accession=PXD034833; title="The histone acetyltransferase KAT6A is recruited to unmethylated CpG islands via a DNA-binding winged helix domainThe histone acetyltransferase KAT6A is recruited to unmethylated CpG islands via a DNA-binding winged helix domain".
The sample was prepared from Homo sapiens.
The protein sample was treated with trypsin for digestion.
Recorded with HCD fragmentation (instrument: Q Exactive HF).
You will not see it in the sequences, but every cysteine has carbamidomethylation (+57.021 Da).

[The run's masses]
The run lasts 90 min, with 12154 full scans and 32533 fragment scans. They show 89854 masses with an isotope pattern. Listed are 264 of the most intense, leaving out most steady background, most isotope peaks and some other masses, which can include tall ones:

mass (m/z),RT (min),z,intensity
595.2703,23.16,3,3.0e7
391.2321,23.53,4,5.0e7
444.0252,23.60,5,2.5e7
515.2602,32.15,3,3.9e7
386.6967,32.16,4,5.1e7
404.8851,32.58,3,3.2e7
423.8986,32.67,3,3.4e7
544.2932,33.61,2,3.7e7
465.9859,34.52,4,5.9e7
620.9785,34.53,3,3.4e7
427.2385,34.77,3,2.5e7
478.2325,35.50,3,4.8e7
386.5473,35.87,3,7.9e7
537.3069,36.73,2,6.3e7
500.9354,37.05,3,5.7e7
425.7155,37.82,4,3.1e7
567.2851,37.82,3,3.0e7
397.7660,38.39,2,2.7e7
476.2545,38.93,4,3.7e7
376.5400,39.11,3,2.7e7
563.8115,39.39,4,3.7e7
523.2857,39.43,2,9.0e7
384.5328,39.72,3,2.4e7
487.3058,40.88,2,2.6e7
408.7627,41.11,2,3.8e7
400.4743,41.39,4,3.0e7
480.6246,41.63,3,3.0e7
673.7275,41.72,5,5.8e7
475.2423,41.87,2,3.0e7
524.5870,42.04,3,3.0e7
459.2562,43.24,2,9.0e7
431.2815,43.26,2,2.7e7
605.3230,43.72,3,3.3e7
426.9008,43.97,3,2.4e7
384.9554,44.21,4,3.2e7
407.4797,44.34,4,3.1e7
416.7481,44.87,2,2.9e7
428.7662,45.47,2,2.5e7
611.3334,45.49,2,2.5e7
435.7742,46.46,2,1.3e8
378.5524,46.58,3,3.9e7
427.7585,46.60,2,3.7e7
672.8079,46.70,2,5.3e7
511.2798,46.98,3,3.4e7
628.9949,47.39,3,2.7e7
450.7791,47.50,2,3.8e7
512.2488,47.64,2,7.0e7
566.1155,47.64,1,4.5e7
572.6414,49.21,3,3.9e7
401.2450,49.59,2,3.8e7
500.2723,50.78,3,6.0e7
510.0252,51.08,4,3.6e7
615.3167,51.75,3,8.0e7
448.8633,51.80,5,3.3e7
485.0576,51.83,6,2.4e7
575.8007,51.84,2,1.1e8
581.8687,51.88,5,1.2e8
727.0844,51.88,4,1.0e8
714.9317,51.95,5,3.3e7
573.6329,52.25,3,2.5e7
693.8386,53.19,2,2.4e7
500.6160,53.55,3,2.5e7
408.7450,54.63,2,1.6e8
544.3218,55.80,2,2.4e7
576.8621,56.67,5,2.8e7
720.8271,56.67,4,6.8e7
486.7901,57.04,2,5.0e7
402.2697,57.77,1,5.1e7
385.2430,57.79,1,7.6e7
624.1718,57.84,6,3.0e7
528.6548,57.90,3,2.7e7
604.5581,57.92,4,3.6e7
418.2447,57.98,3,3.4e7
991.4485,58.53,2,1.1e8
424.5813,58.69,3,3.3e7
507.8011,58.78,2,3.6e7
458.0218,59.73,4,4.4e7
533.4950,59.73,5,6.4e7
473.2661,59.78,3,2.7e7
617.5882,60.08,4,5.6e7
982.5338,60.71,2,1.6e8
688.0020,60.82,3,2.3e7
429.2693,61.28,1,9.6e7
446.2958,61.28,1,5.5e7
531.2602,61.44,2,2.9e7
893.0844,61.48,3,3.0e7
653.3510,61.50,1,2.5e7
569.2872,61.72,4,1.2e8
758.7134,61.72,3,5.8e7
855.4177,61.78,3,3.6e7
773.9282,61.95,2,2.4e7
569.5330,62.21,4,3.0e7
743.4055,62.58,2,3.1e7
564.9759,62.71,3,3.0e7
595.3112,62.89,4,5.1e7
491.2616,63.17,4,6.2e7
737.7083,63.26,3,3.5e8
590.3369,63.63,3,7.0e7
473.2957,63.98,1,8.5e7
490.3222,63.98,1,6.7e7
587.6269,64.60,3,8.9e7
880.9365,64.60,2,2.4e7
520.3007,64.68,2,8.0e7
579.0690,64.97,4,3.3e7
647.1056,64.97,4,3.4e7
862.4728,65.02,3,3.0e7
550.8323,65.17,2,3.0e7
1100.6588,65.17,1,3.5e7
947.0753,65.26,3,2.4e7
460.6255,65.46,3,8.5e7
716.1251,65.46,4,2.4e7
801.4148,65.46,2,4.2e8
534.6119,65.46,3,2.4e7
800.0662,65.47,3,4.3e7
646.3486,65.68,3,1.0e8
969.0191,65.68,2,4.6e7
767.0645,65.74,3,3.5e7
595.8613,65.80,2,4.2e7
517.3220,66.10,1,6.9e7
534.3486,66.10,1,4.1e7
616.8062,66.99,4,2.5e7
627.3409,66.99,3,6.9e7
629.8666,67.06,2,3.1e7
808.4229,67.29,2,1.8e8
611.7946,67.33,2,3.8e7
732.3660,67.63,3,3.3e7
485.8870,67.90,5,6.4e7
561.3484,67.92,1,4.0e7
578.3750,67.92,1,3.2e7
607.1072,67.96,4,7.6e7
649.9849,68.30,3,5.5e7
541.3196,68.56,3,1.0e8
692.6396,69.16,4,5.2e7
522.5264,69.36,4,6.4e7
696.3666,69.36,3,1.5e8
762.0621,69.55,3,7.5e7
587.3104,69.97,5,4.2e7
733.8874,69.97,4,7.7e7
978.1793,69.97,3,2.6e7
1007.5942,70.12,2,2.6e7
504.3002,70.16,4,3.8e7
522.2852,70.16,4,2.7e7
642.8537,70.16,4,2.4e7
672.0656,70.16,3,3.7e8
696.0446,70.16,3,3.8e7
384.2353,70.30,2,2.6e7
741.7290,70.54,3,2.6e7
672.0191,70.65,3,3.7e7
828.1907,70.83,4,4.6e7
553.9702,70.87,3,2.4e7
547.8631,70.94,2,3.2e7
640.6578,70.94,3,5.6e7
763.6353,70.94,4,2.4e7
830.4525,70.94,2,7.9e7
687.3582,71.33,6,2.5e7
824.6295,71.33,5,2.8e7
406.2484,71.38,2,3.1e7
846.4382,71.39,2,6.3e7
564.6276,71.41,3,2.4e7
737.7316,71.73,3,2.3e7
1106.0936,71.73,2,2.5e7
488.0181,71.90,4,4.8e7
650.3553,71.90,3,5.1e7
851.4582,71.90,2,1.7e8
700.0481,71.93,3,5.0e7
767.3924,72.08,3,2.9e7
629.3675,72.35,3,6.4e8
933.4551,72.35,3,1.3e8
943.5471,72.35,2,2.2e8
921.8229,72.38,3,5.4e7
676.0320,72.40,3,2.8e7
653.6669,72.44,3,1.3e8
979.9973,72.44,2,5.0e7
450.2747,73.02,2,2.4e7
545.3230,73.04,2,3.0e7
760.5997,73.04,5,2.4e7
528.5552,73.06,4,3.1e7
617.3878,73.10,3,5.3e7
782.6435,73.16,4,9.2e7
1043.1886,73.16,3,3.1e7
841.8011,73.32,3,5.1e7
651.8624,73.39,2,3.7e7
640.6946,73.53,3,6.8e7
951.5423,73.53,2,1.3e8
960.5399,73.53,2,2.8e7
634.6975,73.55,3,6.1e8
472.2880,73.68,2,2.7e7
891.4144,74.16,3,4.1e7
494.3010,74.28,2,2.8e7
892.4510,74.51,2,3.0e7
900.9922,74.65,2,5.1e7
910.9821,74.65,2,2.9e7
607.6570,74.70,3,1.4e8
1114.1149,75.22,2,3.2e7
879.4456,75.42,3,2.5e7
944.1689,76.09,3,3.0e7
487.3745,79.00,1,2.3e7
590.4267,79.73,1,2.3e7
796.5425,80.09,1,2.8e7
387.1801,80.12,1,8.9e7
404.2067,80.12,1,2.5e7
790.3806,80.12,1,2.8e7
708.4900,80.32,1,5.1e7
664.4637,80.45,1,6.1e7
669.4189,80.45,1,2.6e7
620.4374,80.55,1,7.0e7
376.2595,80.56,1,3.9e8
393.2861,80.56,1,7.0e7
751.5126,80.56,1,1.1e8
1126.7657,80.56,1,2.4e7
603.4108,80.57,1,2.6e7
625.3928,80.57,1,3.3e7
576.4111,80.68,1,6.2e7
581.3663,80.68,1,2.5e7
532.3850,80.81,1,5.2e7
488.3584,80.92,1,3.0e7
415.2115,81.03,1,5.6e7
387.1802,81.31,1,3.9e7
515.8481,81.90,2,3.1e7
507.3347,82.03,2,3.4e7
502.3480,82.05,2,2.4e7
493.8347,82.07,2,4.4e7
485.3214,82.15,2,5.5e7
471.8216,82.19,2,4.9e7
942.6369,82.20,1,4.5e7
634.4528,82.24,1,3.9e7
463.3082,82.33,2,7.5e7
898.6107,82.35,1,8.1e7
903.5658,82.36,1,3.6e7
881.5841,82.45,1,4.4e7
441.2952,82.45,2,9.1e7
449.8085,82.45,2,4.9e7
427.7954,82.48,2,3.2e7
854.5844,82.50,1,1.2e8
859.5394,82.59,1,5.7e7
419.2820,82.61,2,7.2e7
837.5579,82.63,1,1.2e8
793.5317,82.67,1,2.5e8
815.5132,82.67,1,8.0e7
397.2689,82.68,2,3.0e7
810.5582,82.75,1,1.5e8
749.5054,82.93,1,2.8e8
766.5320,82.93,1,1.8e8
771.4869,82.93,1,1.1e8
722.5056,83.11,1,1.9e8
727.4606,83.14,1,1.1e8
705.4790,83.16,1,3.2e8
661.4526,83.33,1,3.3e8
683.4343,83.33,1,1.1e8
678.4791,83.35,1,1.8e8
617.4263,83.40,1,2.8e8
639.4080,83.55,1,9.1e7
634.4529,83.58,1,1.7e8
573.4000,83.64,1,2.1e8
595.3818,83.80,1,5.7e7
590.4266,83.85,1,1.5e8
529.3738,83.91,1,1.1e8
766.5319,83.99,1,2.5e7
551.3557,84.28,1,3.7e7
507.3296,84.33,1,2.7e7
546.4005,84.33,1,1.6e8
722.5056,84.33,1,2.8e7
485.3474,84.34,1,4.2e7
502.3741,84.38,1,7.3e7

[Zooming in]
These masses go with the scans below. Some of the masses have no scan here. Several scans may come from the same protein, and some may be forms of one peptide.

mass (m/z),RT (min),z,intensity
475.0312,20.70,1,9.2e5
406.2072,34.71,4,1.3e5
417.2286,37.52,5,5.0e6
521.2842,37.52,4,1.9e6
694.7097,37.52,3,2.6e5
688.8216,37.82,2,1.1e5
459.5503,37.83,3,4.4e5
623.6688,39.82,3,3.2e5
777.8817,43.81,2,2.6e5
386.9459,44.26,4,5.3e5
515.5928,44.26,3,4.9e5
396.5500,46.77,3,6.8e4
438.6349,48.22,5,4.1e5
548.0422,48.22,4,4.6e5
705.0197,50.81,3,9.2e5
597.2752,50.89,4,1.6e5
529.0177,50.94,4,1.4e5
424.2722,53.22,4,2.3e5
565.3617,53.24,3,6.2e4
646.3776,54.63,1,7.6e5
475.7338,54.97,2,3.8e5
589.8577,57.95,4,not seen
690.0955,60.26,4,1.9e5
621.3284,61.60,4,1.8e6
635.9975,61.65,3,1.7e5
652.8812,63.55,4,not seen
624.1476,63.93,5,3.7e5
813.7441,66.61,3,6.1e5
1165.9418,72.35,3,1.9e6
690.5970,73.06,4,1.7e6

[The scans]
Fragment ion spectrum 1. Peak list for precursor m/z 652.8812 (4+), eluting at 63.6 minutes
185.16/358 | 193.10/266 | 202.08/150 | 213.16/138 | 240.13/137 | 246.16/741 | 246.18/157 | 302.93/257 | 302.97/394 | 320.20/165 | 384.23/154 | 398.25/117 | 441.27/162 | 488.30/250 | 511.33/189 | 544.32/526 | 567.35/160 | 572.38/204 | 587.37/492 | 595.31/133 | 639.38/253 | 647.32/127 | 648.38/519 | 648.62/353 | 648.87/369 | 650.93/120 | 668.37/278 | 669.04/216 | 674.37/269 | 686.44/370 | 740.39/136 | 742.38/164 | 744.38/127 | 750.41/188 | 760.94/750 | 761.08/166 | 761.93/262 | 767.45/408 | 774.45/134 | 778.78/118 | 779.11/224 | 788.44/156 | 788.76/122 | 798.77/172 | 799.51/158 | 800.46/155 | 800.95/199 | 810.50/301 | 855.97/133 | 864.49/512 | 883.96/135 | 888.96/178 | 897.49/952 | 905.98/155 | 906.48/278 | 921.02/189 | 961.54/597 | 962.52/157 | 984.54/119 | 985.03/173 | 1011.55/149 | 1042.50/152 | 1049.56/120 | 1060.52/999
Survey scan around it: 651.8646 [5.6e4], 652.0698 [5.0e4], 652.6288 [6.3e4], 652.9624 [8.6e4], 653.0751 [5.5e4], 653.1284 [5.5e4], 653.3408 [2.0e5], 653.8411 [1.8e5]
Peak labels: y5 (572.38); y7 +NL (799.51); y18++ (984.54); y22+++ (798.77); b2 +VL (213.16); b4 +NA (398.25); b5 +L (511.33); b9-H2O++ (488.30); a2 (185.16)
Proposed peptide: VLNALKPEKDVDGVTDINLGKLVR isolated at M+2
Conf.: 35%
From: Monofunctional C1-tetrahydrofolate synthase, mitochondrial (MTHFD1L, Q6UB35), if the peptide is right

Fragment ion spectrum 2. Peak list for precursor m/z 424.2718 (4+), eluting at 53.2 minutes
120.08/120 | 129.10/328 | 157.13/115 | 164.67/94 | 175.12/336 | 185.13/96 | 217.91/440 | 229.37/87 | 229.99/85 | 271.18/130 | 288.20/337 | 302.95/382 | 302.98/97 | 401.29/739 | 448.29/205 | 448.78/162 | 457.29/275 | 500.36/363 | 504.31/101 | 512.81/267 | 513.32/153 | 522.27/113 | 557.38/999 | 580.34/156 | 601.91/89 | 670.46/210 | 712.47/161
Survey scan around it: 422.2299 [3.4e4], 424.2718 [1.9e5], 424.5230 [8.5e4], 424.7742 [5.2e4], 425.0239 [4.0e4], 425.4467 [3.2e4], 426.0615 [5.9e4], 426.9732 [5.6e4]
Peak labels: y1 +R (175.12); y2 +L (288.20); y3 +I (401.29); y4 +V (500.36); y5 +G (557.38); y6 +I (670.46); b2 +LA (185.13); b7 (712.47); b9++ +PS (448.78); b10++ +Q (512.81); y2-NH3 (271.18); a2 (157.13)
Proposed peptide: LAKKGLTPSQIGVILR
Conf.: 99%
From: Small ribosomal subunit protein uS15 (RPS13, P62277)

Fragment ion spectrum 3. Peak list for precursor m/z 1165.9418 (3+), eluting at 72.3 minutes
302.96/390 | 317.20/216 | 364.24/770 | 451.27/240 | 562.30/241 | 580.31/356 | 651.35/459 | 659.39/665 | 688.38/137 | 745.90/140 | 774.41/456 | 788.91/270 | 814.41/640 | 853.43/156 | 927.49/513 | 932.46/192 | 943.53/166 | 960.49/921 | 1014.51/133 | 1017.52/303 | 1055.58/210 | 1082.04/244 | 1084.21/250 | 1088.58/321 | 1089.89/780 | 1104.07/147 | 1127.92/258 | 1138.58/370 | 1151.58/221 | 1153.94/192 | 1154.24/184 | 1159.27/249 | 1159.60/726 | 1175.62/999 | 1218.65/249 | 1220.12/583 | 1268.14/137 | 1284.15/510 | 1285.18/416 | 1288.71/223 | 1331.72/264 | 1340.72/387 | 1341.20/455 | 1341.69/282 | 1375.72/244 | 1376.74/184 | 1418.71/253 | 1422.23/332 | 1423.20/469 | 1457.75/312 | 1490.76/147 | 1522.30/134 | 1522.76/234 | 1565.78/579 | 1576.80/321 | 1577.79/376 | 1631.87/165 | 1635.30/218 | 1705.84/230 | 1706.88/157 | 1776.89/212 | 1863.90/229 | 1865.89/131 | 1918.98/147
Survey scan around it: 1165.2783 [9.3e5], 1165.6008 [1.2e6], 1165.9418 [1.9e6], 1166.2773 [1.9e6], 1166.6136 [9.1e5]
Peak labels: y3 +AAR (317.20); y6 +QTL (659.39); y7 +D (774.41); y8 +W (960.49); y9 +K (1088.58); y10 +S (1175.62); y11 +I (1288.71); y12 +S (1375.72); y12++ (688.38); y14 +SN (1576.80); y14++ (788.91); y15 +E (1705.84); y15++ (853.43); y16 +A (1776.89); y17 +S (1863.90); y17++ (932.46); y19++ +GL (1017.52); y20++ +E (1082.04); y21++ +I (1138.58); y22++ +Y (1220.12); y23++ +K (1284.15); y24++ +L (1340.72); y25++ +Y (1422.23); y26++ +A (1457.75); y27++ +E (1522.30); y28++ +S (1565.78); y29+++ +H (1089.89); b3 +LLH (364.24); b4 +S (451.27); b5 +E (580.31); b6 +A (651.35); b7 +Y (814.41); b8 +L (927.49); b9 +K (1055.58); b10 +Y (1218.65); b11 +I (1331.72); b5-H2O (562.30); b21-NH3++ (1151.58); p-H2O+++ (1159.27); p-NH3+++ (1159.60); y14 isotope (1577.79)
Proposed peptide: LLHSEAYLKYIEGLSAESNSISKWDQTLAAR isolated at M+2
Conf.: 99%
From: Protein polybromo-1 (PBRM1, Q86U86)

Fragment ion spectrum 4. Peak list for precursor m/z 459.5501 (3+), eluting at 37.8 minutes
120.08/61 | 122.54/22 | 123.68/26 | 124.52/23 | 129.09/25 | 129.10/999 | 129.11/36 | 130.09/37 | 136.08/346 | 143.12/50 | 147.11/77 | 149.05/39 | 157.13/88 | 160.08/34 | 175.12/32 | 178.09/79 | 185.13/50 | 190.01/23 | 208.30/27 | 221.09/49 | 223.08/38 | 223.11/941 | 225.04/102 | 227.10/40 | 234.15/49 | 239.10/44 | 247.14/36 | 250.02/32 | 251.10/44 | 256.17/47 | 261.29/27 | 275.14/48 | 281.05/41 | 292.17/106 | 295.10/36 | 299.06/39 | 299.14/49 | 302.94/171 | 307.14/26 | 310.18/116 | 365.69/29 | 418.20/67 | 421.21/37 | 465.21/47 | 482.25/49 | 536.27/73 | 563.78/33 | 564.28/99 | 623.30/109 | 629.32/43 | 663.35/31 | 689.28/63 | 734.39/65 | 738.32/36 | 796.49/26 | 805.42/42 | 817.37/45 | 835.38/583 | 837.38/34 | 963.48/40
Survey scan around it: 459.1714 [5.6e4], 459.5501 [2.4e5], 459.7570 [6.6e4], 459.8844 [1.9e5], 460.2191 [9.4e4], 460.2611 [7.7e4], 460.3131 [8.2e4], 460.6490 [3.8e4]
Peak labels: y1 +K (147.11); y2 +Y (310.18); y4 +PE (536.27); y5 +S (623.30); y6 +D (738.32); y7 +P (835.38); y7++ (418.20); y8 +K (963.48); y8++ (482.25); y9++ +Y (563.78); b2 +SY (251.10); y1-H2O (129.10); y1-NH3 (130.09); y2-H2O (292.17); y3-H2O (421.21); y7-H2O (817.37); a2 (223.11); int. PE (227.10); int. PDSPEY (689.28); imm. Y (136.08)
Proposed peptide: SYYKPDSPEYK
Conf.: 99%
From: Protein polybromo-1 (PBRM1, Q86U86)
Likely co-fragmented peptide: LAAVVSACK/2 at m/z 459.76, with b2 (185.13); b3 (256.17); y2 (307.14); y4 (465.21); y5 (564.28); y6 (663.35); y7 (734.39)

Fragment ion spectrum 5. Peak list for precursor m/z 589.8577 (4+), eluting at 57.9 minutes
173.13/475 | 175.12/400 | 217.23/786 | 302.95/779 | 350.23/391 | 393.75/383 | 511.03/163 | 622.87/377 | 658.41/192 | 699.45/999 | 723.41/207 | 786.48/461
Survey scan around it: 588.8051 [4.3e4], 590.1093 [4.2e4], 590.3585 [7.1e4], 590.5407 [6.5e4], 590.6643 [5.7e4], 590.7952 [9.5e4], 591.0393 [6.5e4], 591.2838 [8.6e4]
Peak labels: y1 +R (175.12); y6 (699.45); y6++ (350.23); y7 +S (786.48); y7++ (393.75); b12++ (622.87); a2 (173.13)
Proposed peptide: SLKYGKLGQGVLVQVSPSLVKR
Conf.: 60%
From: Exosome complex component RRP4 (EXOSC2, Q13868), if the peptide is right

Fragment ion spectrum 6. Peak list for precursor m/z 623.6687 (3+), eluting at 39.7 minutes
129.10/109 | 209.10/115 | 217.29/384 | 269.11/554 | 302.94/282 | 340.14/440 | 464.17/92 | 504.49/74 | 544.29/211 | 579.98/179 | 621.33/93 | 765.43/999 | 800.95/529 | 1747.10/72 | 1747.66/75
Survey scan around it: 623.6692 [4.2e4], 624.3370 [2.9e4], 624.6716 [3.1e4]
Peak labels: y14++ (765.43); y15++ +A (800.95); y16+++ +H (579.98); b2 +MH (269.11); b3 +A (340.14); int. HA (209.10)
Proposed peptide: MHAPGKGLSQSALPYRR
Conf.: 60%
From: Small ribosomal subunit protein uS15 (RPS13, P62277), if the peptide is right

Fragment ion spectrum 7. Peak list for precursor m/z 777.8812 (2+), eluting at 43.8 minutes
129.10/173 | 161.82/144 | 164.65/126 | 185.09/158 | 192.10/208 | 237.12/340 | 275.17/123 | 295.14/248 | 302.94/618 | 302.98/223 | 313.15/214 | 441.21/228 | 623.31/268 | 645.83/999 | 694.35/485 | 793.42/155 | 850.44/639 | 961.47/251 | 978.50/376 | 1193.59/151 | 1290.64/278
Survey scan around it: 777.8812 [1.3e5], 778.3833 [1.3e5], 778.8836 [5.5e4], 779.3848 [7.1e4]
Peak labels: y3 +GAK (275.17); y6 +FNS (623.31); y7 +A (694.35); y8 +V (793.42); y9 +G (850.44); y10 +Q (978.50); y12 +SQ (1193.59); y13 +P (1290.64); y13++ (645.83); y1-H2O (129.10); y10-NH3 (961.47); a2 (237.12); int. PS (185.09); int. PSQ-H2O (295.14); int. PSQ (313.15); int. PSQQ (441.21)
Proposed peptide: YTPSQQGVAFNSGAK
Conf.: 99%
From: SNW domain-containing protein 1 (SNW1, Q13573)

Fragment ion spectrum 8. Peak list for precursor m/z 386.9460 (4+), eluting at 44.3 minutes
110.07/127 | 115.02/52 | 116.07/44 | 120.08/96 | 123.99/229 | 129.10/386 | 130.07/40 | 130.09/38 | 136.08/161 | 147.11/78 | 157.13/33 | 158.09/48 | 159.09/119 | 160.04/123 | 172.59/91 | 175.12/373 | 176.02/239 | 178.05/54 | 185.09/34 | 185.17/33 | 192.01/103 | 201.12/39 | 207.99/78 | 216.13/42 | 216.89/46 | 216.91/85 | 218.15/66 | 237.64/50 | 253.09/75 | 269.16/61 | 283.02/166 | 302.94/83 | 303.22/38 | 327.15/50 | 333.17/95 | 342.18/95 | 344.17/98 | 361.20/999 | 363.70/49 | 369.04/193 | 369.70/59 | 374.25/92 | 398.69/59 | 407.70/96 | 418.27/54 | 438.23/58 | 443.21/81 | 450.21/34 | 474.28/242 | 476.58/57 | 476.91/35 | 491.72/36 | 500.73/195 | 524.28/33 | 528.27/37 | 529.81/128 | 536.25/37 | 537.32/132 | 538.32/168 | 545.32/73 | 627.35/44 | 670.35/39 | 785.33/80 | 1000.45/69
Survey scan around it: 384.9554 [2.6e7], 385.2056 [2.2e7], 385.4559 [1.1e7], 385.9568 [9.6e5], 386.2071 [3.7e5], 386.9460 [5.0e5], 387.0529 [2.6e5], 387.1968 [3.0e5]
Peak labels: y1 +R (175.12); y2 +W (361.20); y3 +L (474.28); y3++ (237.64); y4 +A (545.32); b2 +SK (216.13); b7++ (342.18); b8++ +M (407.70); b9++ +A (443.21); b10 +D (1000.45); b10++ (500.73); b11++ +A (536.25); y1-NH3 (158.09); y2-NH3 (344.17); y2-NH3++ (172.59); b7-H2O++ (333.17); b8-H2O++ (398.69); b10-H2O++ (491.72); imm. H (110.07); imm. W (159.09)
Proposed peptide: SKGAHTTMADALWR
Conf.: 99%
From: Protein polybromo-1 (PBRM1, Q86U86)

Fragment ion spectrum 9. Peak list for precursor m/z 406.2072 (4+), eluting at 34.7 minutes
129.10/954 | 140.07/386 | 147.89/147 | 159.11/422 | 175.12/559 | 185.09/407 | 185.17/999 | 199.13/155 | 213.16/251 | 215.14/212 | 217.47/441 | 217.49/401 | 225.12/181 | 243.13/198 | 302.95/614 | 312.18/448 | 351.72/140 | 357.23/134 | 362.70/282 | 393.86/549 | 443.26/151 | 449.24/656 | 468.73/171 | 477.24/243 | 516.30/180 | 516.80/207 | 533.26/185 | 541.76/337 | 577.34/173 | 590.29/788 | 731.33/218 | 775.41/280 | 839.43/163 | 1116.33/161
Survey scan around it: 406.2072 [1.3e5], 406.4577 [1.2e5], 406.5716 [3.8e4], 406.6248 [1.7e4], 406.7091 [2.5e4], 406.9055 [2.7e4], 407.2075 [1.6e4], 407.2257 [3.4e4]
Peak labels: y1 +R (175.12); y2 +H (312.18); y3 +H (449.24); y3++ (225.12); y4 +K (577.34); y5++ +F (362.70); y6 +D (839.43); y7++ +N (477.24); y8++ +E (541.76); y9++ +P (590.29); y9+++ (393.86); b2 +VI (213.16); b4 +ET (443.26); y7-NH3++ (468.73); a2 (185.17); int. IE-CO (215.14); int. IE (243.13)
Proposed peptide: VIETPENDFKHHR
Conf.: 99%
From: Nuclear speckle splicing regulatory protein 1 (NSRP1, Q9H0G5)

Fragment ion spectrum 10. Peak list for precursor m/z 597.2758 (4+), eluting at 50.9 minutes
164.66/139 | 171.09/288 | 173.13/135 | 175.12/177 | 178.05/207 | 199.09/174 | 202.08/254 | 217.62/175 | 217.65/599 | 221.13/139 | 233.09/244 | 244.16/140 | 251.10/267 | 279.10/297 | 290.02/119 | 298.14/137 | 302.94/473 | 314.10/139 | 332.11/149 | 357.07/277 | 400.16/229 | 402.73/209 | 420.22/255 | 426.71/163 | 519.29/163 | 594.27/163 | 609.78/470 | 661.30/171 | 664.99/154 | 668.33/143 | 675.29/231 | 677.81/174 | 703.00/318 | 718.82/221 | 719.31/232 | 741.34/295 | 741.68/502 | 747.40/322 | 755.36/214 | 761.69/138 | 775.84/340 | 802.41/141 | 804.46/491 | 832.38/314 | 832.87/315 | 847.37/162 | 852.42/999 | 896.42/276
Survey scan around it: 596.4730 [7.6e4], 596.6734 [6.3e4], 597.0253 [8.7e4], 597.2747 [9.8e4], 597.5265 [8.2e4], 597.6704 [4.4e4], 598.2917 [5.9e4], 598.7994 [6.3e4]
Peak labels: y1 +R (175.12); y4 +SGT (420.22); y6 +FT (668.33); y7 +S (755.36); y8 +P (852.42); y8++ (426.71); y12++ (609.78); y13++ +M (675.29); y14++ +S (718.82); y15++ +N (775.84); y16++ +I (832.38); y17++ +K (896.42); y20+++ +DTV (703.00); y21+++ +D (741.34); b2 +YD (279.10); a2 (251.10); int. NS (202.08); int. DDT-H2O (314.10); int. DDT (332.11); y21+++ isotope (741.68)
Proposed peptide: YDDTVKINSMGGDHPSFTSGTR isolated at M+1
Conf.: 99%
From: Zinc finger protein 318 (ZNF318, Q5VUA4)

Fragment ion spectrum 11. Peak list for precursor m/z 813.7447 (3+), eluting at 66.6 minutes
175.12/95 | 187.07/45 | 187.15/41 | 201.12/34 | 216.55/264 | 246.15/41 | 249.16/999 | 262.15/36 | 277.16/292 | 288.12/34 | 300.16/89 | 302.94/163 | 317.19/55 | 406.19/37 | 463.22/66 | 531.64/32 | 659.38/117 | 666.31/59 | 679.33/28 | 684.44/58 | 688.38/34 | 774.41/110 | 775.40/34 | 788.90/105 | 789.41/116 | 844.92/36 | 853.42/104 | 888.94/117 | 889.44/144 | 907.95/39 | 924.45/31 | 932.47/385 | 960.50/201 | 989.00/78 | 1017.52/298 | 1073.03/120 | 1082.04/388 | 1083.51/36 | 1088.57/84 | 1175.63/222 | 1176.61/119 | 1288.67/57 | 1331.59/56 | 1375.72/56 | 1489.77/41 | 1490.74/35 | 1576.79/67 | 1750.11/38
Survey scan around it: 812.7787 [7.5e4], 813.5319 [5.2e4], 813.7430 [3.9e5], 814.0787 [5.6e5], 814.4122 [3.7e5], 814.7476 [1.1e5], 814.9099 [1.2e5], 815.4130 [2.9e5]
Peak labels: y1 +R (175.12); y2 +A (246.15); y3 +A (317.19); y6 +QTL (659.38); y7 +D (774.41); y8 +W (960.50); y9 +K (1088.57); y10 +S (1175.63); y12 +SI (1375.72); y12++ (688.38); y13 +N (1489.77); y14 +S (1576.79); y14++ (788.90); y15++ +E (853.42); y16++ +A (888.94); y17++ +S (932.47); y18++ +L (989.00); y19++ +G (1017.52); y20++ +E (1082.04); b2 +YI (277.16); b3 +E (406.19); b4 +G (463.22); y15-NH3++ (844.92); y20-H2O++ (1073.03); a2 (249.16); int. EG (187.07); int. LS (201.12); int. SAE (288.12); int. IEG (300.16); y14++ isotope (789.41); y16++ isotope (889.44)
Proposed peptide: YIEGLSAESNSISKWDQTLAAR
Conf.: 99%
From: Protein polybromo-1 (PBRM1, Q86U86)

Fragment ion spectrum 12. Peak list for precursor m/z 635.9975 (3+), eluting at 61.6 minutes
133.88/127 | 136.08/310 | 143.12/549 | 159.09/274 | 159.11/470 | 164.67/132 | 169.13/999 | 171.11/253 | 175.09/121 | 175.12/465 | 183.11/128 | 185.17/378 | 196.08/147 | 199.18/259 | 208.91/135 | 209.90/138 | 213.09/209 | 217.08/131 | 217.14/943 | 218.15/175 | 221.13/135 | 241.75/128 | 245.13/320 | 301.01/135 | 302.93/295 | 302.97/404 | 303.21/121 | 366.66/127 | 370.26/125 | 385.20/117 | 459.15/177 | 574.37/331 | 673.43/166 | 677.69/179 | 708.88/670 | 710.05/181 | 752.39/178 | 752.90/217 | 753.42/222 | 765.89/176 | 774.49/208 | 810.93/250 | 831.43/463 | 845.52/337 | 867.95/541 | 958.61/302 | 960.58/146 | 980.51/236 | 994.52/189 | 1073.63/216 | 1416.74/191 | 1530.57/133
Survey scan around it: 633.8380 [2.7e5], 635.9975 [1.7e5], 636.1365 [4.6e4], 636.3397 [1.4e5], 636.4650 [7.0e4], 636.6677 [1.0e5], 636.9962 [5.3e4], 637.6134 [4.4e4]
Peak labels: y2 +RK (303.21); y5 +SAL (574.37); y6 +V (673.43); y7 +T (774.49); y8 +A (845.52); y9 +L (958.61); y10 +D (1073.63); y13 +PDM (1416.74); y13++ (708.88); y14++ +S (752.39); y16++ +AS (831.43); b2 +IM (245.13); b4-H2O (385.20); a2 (217.14); int. PDMD (459.15); y14++ isotope (752.90)
Proposed peptide: IMASSPDMDLATVSALRK
Conf.: 99%
From: Pyrroline-5-carboxylate reductase 1, mitochondrial (PYCR1, P32322)

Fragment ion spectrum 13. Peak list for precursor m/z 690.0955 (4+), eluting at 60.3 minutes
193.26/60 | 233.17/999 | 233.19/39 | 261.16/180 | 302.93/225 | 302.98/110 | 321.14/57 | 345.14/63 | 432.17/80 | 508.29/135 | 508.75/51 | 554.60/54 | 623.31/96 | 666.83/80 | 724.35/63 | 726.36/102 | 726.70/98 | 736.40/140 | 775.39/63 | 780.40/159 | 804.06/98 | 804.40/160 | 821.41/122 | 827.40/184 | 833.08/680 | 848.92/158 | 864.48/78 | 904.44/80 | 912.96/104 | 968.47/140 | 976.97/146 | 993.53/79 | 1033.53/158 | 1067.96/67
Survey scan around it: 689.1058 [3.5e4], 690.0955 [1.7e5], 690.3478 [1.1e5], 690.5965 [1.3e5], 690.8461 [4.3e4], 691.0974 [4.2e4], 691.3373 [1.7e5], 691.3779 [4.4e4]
Peak labels: y4 (508.29); y5 +D (623.31); y6 +L (736.40); y7 +K (864.48); y8 +E (993.53); y11++ +SHD (666.83); y13++ +LN (780.40); y14++ +H (848.92); y15++ +Q (912.96); y16++ +Q (976.97); y17++ +L (1033.53); y20+++ +SEQ (804.06); y21+++ +S (833.08); b2 +FI (261.16); y15-NH3++ (904.44); y16-NH3++ (968.47); a2 (233.17); int. SSEQ (432.17); y20+++ isotope (804.40)
Proposed peptide: FISSEQLQQHLNSHDEKLDVFSR
Conf.: 99%
From: PR domain zinc finger protein 10 (PRDM10, Q9NQV6)

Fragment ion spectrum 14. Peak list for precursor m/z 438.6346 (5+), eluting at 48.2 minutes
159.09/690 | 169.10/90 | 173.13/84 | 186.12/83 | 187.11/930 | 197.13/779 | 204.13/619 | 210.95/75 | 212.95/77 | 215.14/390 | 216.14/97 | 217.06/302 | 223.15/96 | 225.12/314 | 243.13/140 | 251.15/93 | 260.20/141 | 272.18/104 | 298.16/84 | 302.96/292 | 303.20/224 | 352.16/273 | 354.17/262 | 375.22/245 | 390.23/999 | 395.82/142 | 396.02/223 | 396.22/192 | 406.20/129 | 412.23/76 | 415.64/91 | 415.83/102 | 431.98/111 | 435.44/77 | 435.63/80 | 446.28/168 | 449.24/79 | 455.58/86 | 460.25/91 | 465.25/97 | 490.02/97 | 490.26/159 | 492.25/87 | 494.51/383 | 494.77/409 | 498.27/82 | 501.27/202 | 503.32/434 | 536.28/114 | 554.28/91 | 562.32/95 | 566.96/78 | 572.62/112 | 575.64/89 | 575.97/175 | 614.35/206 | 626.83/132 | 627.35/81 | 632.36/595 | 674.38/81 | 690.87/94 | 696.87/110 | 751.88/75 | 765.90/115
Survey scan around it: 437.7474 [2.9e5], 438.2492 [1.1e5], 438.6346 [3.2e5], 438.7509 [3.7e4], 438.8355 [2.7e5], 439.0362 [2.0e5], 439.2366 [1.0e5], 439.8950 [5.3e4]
Peak labels: y2 +LK (260.20); y3 +W (446.28); y9++ (562.32); y9+++ (375.22); y10++ +E (626.83); y11++ +Q (690.87); y14+++ +SKE (575.64); y16^5 +HL (395.82); b3 +DVH (352.16); b4 +L (465.25); b14+++ (536.28); b13-NH3++ (751.88); a2 (187.11); imm. W (159.09); y16^5 isotope (396.02); y16^5 2nd isotope (396.22); y14+++ isotope (575.97)
Proposed peptide: DVHLSKEQESRLPSHWLK
Conf.: 90%
From: Protein polybromo-1 (PBRM1, Q86U86)
Likely co-fragmented peptide: ELEISVGK/2 at m/z 437.75, with y2 (204.13); b2 (243.13); y3 (303.20); y4 (390.23); y5 (503.32); y6 (632.36)

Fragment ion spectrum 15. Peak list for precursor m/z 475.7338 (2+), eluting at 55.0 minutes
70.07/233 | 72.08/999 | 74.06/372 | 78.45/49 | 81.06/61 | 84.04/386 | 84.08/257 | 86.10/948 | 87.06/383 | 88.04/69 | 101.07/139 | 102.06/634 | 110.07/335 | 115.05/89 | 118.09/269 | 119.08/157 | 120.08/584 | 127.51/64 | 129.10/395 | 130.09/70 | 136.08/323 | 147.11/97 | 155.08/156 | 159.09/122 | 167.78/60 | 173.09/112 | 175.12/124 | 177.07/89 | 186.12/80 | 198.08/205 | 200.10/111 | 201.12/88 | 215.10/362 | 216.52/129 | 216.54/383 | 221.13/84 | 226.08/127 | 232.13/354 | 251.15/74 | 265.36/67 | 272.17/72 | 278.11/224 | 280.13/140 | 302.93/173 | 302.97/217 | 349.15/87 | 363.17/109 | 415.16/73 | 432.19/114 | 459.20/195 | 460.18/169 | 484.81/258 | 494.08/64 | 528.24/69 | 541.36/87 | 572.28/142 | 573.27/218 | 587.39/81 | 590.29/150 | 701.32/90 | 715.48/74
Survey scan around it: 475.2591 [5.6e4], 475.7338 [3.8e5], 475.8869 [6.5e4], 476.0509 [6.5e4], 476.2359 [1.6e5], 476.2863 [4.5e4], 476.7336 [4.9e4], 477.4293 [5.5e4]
Peak labels: y1 +V (118.09); y2 +N (232.13); b2 +QA (200.10); b3 +Y (363.17); b5 +NL (590.29); y2-NH3 (215.10); b4-H2O (459.20); b4-NH3 (460.18); b5-H2O (572.28); b5-NH3 (573.27); b6-H2O (701.32); a1 (101.07); int. AYN (349.15); imm. V (72.08); imm. E-H2O (84.04); imm. L/I (86.10); imm. N (87.06); imm. E (102.06); imm. Y (136.08)
Proposed peptide: QAYNLENV
Conf.: 80%
From: Protein polybromo-1 (PBRM1, Q86U86), if the peptide is right

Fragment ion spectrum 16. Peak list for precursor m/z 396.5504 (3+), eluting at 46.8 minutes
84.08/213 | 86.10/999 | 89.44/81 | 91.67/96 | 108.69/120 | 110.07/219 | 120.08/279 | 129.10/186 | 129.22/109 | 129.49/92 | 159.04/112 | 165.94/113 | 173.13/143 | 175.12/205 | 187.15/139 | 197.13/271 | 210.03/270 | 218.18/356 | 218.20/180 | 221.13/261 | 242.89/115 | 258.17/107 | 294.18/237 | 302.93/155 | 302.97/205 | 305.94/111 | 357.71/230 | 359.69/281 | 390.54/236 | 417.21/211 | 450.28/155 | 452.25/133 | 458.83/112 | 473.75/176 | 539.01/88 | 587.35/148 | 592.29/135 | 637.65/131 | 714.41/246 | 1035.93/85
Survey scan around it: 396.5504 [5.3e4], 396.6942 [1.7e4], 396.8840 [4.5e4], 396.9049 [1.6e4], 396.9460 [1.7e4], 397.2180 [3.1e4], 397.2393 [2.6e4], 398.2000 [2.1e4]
Peak labels: y1 +R (175.12); y3 +FK (450.28); y4 +H (587.35); y4++ (294.18); y5++ +M (359.69); y6++ +D (417.21); y7++ +L (473.75); b4-H2O (452.25); p-H2O+++ (390.54); imm. K-NH3 (84.08); imm. L/I (86.10); imm. H (110.07); imm. F (120.08)
Proposed peptide: QLLDMHFKR
Conf.: 99%
From: Transcriptional repressor CTCF (CTCF, P49711)

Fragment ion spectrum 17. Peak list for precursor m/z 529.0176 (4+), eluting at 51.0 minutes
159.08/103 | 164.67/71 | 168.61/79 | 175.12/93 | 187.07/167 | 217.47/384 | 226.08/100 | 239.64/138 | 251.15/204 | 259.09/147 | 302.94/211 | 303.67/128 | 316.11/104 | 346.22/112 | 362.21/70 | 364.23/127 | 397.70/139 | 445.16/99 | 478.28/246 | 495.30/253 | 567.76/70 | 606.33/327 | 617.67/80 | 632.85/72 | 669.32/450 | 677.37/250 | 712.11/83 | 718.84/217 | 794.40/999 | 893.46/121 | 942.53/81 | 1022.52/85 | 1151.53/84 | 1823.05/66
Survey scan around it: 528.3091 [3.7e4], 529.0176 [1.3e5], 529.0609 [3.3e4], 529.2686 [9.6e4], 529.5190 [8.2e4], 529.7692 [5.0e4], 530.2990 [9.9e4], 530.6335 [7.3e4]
Peak labels: y1 +R (175.12); y6 (794.40); y6++ (397.70); y7 +V (893.46); y8 +E (1022.52); y11++ +GEE (669.32); y12++ +V (718.84); b2 +HL (251.15); b3 +L (364.23); b4 +N (478.28); b4++ (239.64); b5 +Q (606.33); b5++ (303.67); b6 +A (677.37); y9-NH3++ (567.76); b3-H2O (346.22); int. GE-CO (159.08); int. GE (187.07); int. EE (259.09); int. GEE (316.11); int. GEEE (445.16)
Proposed peptide: HLLNQAVGEEEVPKCSFR
Conf.: 99%
From: Nuclear speckle splicing regulatory protein 1 (NSRP1, Q9H0G5)

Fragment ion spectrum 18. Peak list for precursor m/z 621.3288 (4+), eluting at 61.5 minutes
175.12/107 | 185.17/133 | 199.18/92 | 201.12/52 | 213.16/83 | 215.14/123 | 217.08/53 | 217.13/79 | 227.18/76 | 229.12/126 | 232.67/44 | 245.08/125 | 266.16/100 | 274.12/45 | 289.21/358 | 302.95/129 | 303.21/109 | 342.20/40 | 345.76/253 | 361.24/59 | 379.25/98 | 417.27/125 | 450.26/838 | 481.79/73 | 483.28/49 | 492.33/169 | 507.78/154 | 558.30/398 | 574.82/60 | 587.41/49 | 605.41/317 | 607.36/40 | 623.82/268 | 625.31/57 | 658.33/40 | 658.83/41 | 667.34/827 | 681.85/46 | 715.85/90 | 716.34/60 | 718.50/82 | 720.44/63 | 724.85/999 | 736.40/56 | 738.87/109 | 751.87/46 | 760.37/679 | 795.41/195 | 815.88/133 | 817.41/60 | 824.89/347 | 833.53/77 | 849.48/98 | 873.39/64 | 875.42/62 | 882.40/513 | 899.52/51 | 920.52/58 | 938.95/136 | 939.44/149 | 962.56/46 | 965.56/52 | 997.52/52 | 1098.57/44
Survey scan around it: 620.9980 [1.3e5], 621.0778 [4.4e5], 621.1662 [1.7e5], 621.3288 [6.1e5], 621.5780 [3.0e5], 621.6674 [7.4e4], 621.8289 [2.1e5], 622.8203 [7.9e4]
Peak labels: no ion series assigned
Proposed peptide: unassigned

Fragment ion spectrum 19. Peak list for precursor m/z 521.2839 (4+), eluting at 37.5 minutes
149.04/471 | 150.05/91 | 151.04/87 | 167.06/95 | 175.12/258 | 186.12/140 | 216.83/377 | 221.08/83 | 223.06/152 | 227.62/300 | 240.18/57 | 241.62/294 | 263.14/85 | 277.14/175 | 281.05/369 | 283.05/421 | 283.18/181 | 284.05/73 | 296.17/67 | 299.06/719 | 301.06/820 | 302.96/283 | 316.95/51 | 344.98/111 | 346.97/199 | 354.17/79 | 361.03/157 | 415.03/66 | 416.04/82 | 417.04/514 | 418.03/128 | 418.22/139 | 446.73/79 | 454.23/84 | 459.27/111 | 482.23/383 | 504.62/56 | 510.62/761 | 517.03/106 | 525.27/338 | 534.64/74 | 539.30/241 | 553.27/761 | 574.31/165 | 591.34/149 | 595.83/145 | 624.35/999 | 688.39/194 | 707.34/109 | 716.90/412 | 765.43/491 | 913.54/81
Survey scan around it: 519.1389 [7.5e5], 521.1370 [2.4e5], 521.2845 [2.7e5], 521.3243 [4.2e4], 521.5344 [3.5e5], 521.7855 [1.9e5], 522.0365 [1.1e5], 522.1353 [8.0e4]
Peak labels: y1 +R (175.12); y4 +PYR (591.34); y4++ (296.17); y9++ (539.30); y10++ +L (595.83); y11++ +G (624.35); y12++ +K (688.39); y12+++ (459.27); y13++ +G (716.90); y14++ +P (765.43); y14+++ (510.62); b4 (482.23); b4++ (241.62); b5 +A (553.27); b5++ (277.14); b7 +PG (707.34); b7++ (354.17); b8++ +K (418.22); b9++ +G (446.73); y4-NH3 (574.31); a4 (454.23); a5 (525.27); p-NH3++++ (517.03); int. GK (186.12); int. PGK (283.18)
Proposed peptide: GRMHAPGKGLSQSALPYRR
Conf.: 99%
From: Small ribosomal subunit protein uS15 (RPS13, P62277)

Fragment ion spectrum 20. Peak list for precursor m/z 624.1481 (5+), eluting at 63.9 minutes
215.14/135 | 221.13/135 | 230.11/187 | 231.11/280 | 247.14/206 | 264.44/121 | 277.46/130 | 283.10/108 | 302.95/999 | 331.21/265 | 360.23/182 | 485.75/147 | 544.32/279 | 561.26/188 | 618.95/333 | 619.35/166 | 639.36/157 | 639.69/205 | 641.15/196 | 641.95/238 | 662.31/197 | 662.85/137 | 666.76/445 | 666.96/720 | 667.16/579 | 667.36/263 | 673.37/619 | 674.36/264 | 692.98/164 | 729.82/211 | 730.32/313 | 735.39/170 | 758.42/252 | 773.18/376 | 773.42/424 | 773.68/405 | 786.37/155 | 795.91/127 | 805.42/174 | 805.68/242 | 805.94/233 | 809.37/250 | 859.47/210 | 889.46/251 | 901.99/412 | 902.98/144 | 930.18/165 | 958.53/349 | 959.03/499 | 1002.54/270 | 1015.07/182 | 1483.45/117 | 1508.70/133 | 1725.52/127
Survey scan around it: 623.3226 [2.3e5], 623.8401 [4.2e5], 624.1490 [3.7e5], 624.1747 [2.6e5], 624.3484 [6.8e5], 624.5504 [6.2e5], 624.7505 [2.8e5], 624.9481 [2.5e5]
Peak labels: y3 +GVR (331.21); y5 +NV (544.32); y6 +E (673.37); y8 +SV (859.47); b11++ (667.36); b15++ (901.99); b16++ +I (958.53); b16+++ (639.36); b17++ +L (1015.07); y9-NH3++ (485.75); b7-H2O (805.42); b16++ isotope (959.03)
Proposed peptide: LVEDTKHRPKENLELILTQSVENVGVR
Conf.: 90%
From: Large ribosomal subunit protein bL9m (MRPL9, Q9BYD2)

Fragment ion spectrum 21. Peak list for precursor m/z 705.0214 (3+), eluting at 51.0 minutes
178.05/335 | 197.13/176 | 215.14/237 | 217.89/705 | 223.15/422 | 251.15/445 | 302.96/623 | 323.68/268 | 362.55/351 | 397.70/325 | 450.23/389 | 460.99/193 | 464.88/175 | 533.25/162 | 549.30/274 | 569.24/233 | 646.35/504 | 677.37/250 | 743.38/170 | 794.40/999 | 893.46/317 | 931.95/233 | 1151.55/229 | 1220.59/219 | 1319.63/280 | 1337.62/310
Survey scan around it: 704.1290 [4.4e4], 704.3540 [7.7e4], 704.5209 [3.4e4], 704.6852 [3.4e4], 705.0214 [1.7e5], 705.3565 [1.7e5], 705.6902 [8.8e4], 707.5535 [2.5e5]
The same neutral mass as scan 17, in a different charge state and at about the same time. Shared peaks include that scan's b2, b6, y6, y6++ and y7.
Peak labels: y4 (569.24); y6 +PK (794.40); y6++ (397.70); y7 +V (893.46); y9 +EE (1151.55); y11 +GE (1337.62); y16++ (931.95); b2 +HL (251.15); b6 (677.37); b11 (1220.59); a2 (223.15); int. VP (197.13)
Proposed peptide: HLLNQAVGEEEVPKCSFR
Conf.: 90%
From: Nuclear speckle splicing regulatory protein 1 (NSRP1, Q9H0G5)

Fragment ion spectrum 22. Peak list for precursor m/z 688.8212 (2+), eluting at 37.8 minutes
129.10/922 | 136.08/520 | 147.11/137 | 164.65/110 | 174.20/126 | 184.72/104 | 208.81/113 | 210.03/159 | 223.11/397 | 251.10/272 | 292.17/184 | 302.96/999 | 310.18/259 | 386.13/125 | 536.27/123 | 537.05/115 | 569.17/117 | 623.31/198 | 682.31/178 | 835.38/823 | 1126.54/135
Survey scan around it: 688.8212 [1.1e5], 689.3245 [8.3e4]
Same neutral mass as scan 4, at another charge and at about the same time. The peaks in common include that scan's b2, y1, y2, y4, y5 and y7.
Peak labels: y1 +K (147.11); y2 +Y (310.18); y4 +PE (536.27); y5 +S (623.31); y7 +PD (835.38); y9 +YK (1126.54); b2 +SY (251.10); y1-H2O (129.10); y2-H2O (292.17); a2 (223.11); imm. Y (136.08)
Proposed peptide: SYYKPDSPEYK
Conf.: 99%
From: Protein polybromo-1 (PBRM1, Q86U86)

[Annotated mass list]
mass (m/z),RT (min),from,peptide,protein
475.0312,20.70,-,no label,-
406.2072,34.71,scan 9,VIETPENDFKHHR,NSRP1
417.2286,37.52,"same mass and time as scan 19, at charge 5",GRMHAPGKGLSQSALPYRR,RPS13
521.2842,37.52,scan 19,GRMHAPGKGLSQSALPYRR,RPS13
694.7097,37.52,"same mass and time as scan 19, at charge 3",GRMHAPGKGLSQSALPYRR,RPS13
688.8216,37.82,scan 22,SYYKPDSPEYK,PBRM1
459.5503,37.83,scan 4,SYYKPDSPEYK,PBRM1
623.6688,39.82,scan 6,MHAPGKGLSQSALPYRR (uncertain),"RPS13, if the peptide is right"
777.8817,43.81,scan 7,YTPSQQGVAFNSGAK,SNW1
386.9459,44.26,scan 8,SKGAHTTMADALWR,PBRM1
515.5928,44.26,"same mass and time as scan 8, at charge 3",SKGAHTTMADALWR,PBRM1
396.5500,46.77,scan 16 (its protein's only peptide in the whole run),QLLDMHFKR,CTCF (rests on one peptide)
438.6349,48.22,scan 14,DVHLSKEQESRLPSHWLK,PBRM1
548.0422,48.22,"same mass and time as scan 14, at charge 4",DVHLSKEQESRLPSHWLK,PBRM1
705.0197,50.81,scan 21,HLLNQAVGEEEVPKCSFR,NSRP1
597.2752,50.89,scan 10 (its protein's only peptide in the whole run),YDDTVKINSMGGDHPSFTSGTR isolated at M+1,ZNF318 (rests on one peptide)
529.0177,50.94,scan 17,HLLNQAVGEEEVPKCSFR,NSRP1
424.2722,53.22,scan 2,LAKKGLTPSQIGVILR,RPS13
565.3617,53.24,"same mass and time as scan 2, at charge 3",LAKKGLTPSQIGVILR,RPS13
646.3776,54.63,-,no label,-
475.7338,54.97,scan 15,QAYNLENV (uncertain),"PBRM1, if the peptide is right"
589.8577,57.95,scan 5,SLKYGKLGQGVLVQVSPSLVKR (uncertain),"EXOSC2, if the peptide is right"
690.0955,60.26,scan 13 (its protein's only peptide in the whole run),FISSEQLQQHLNSHDEKLDVFSR,PRDM10 (rests on one peptide)
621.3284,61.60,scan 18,no label,-
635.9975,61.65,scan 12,IMASSPDMDLATVSALRK,PYCR1
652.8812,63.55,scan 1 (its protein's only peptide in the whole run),VLNALKPEKDVDGVTDINLGKLVR isolated at M+2 (only a guess),"MTHFD1L, if the peptide is right (rests on one peptide)"
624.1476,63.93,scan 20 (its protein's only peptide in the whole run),LVEDTKHRPKENLELILTQSVENVGVR,MRPL9 (rests on one peptide)
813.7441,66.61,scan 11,YIEGLSAESNSISKWDQTLAAR,PBRM1
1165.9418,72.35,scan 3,LLHSEAYLKYIEGLSAESNSISKWDQTLAAR isolated at M+2,PBRM1
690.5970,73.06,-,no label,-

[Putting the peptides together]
- Scans 2 and 19: 2 peptides of Small ribosomal subunit protein uS15 (RPS13, P62277). These scans cover residues 2-20 and 40-55 of its 151 residues. Scan 6 may belong here too.
- Scans 3, 4, 8, 11, 14 and 22: 5 peptides of Protein polybromo-1 (PBRM1, Q86U86). These scans cover residues 125-135, 1604-1634 and 1637-1668 of its 1689 residues. Scan 15 may belong here too.
- Scans 9, 17 and 21: 2 peptides of Nuclear speckle splicing regulatory protein 1 (NSRP1, Q9H0G5). These scans cover residues 186-203 and 272-284 of its 558 residues.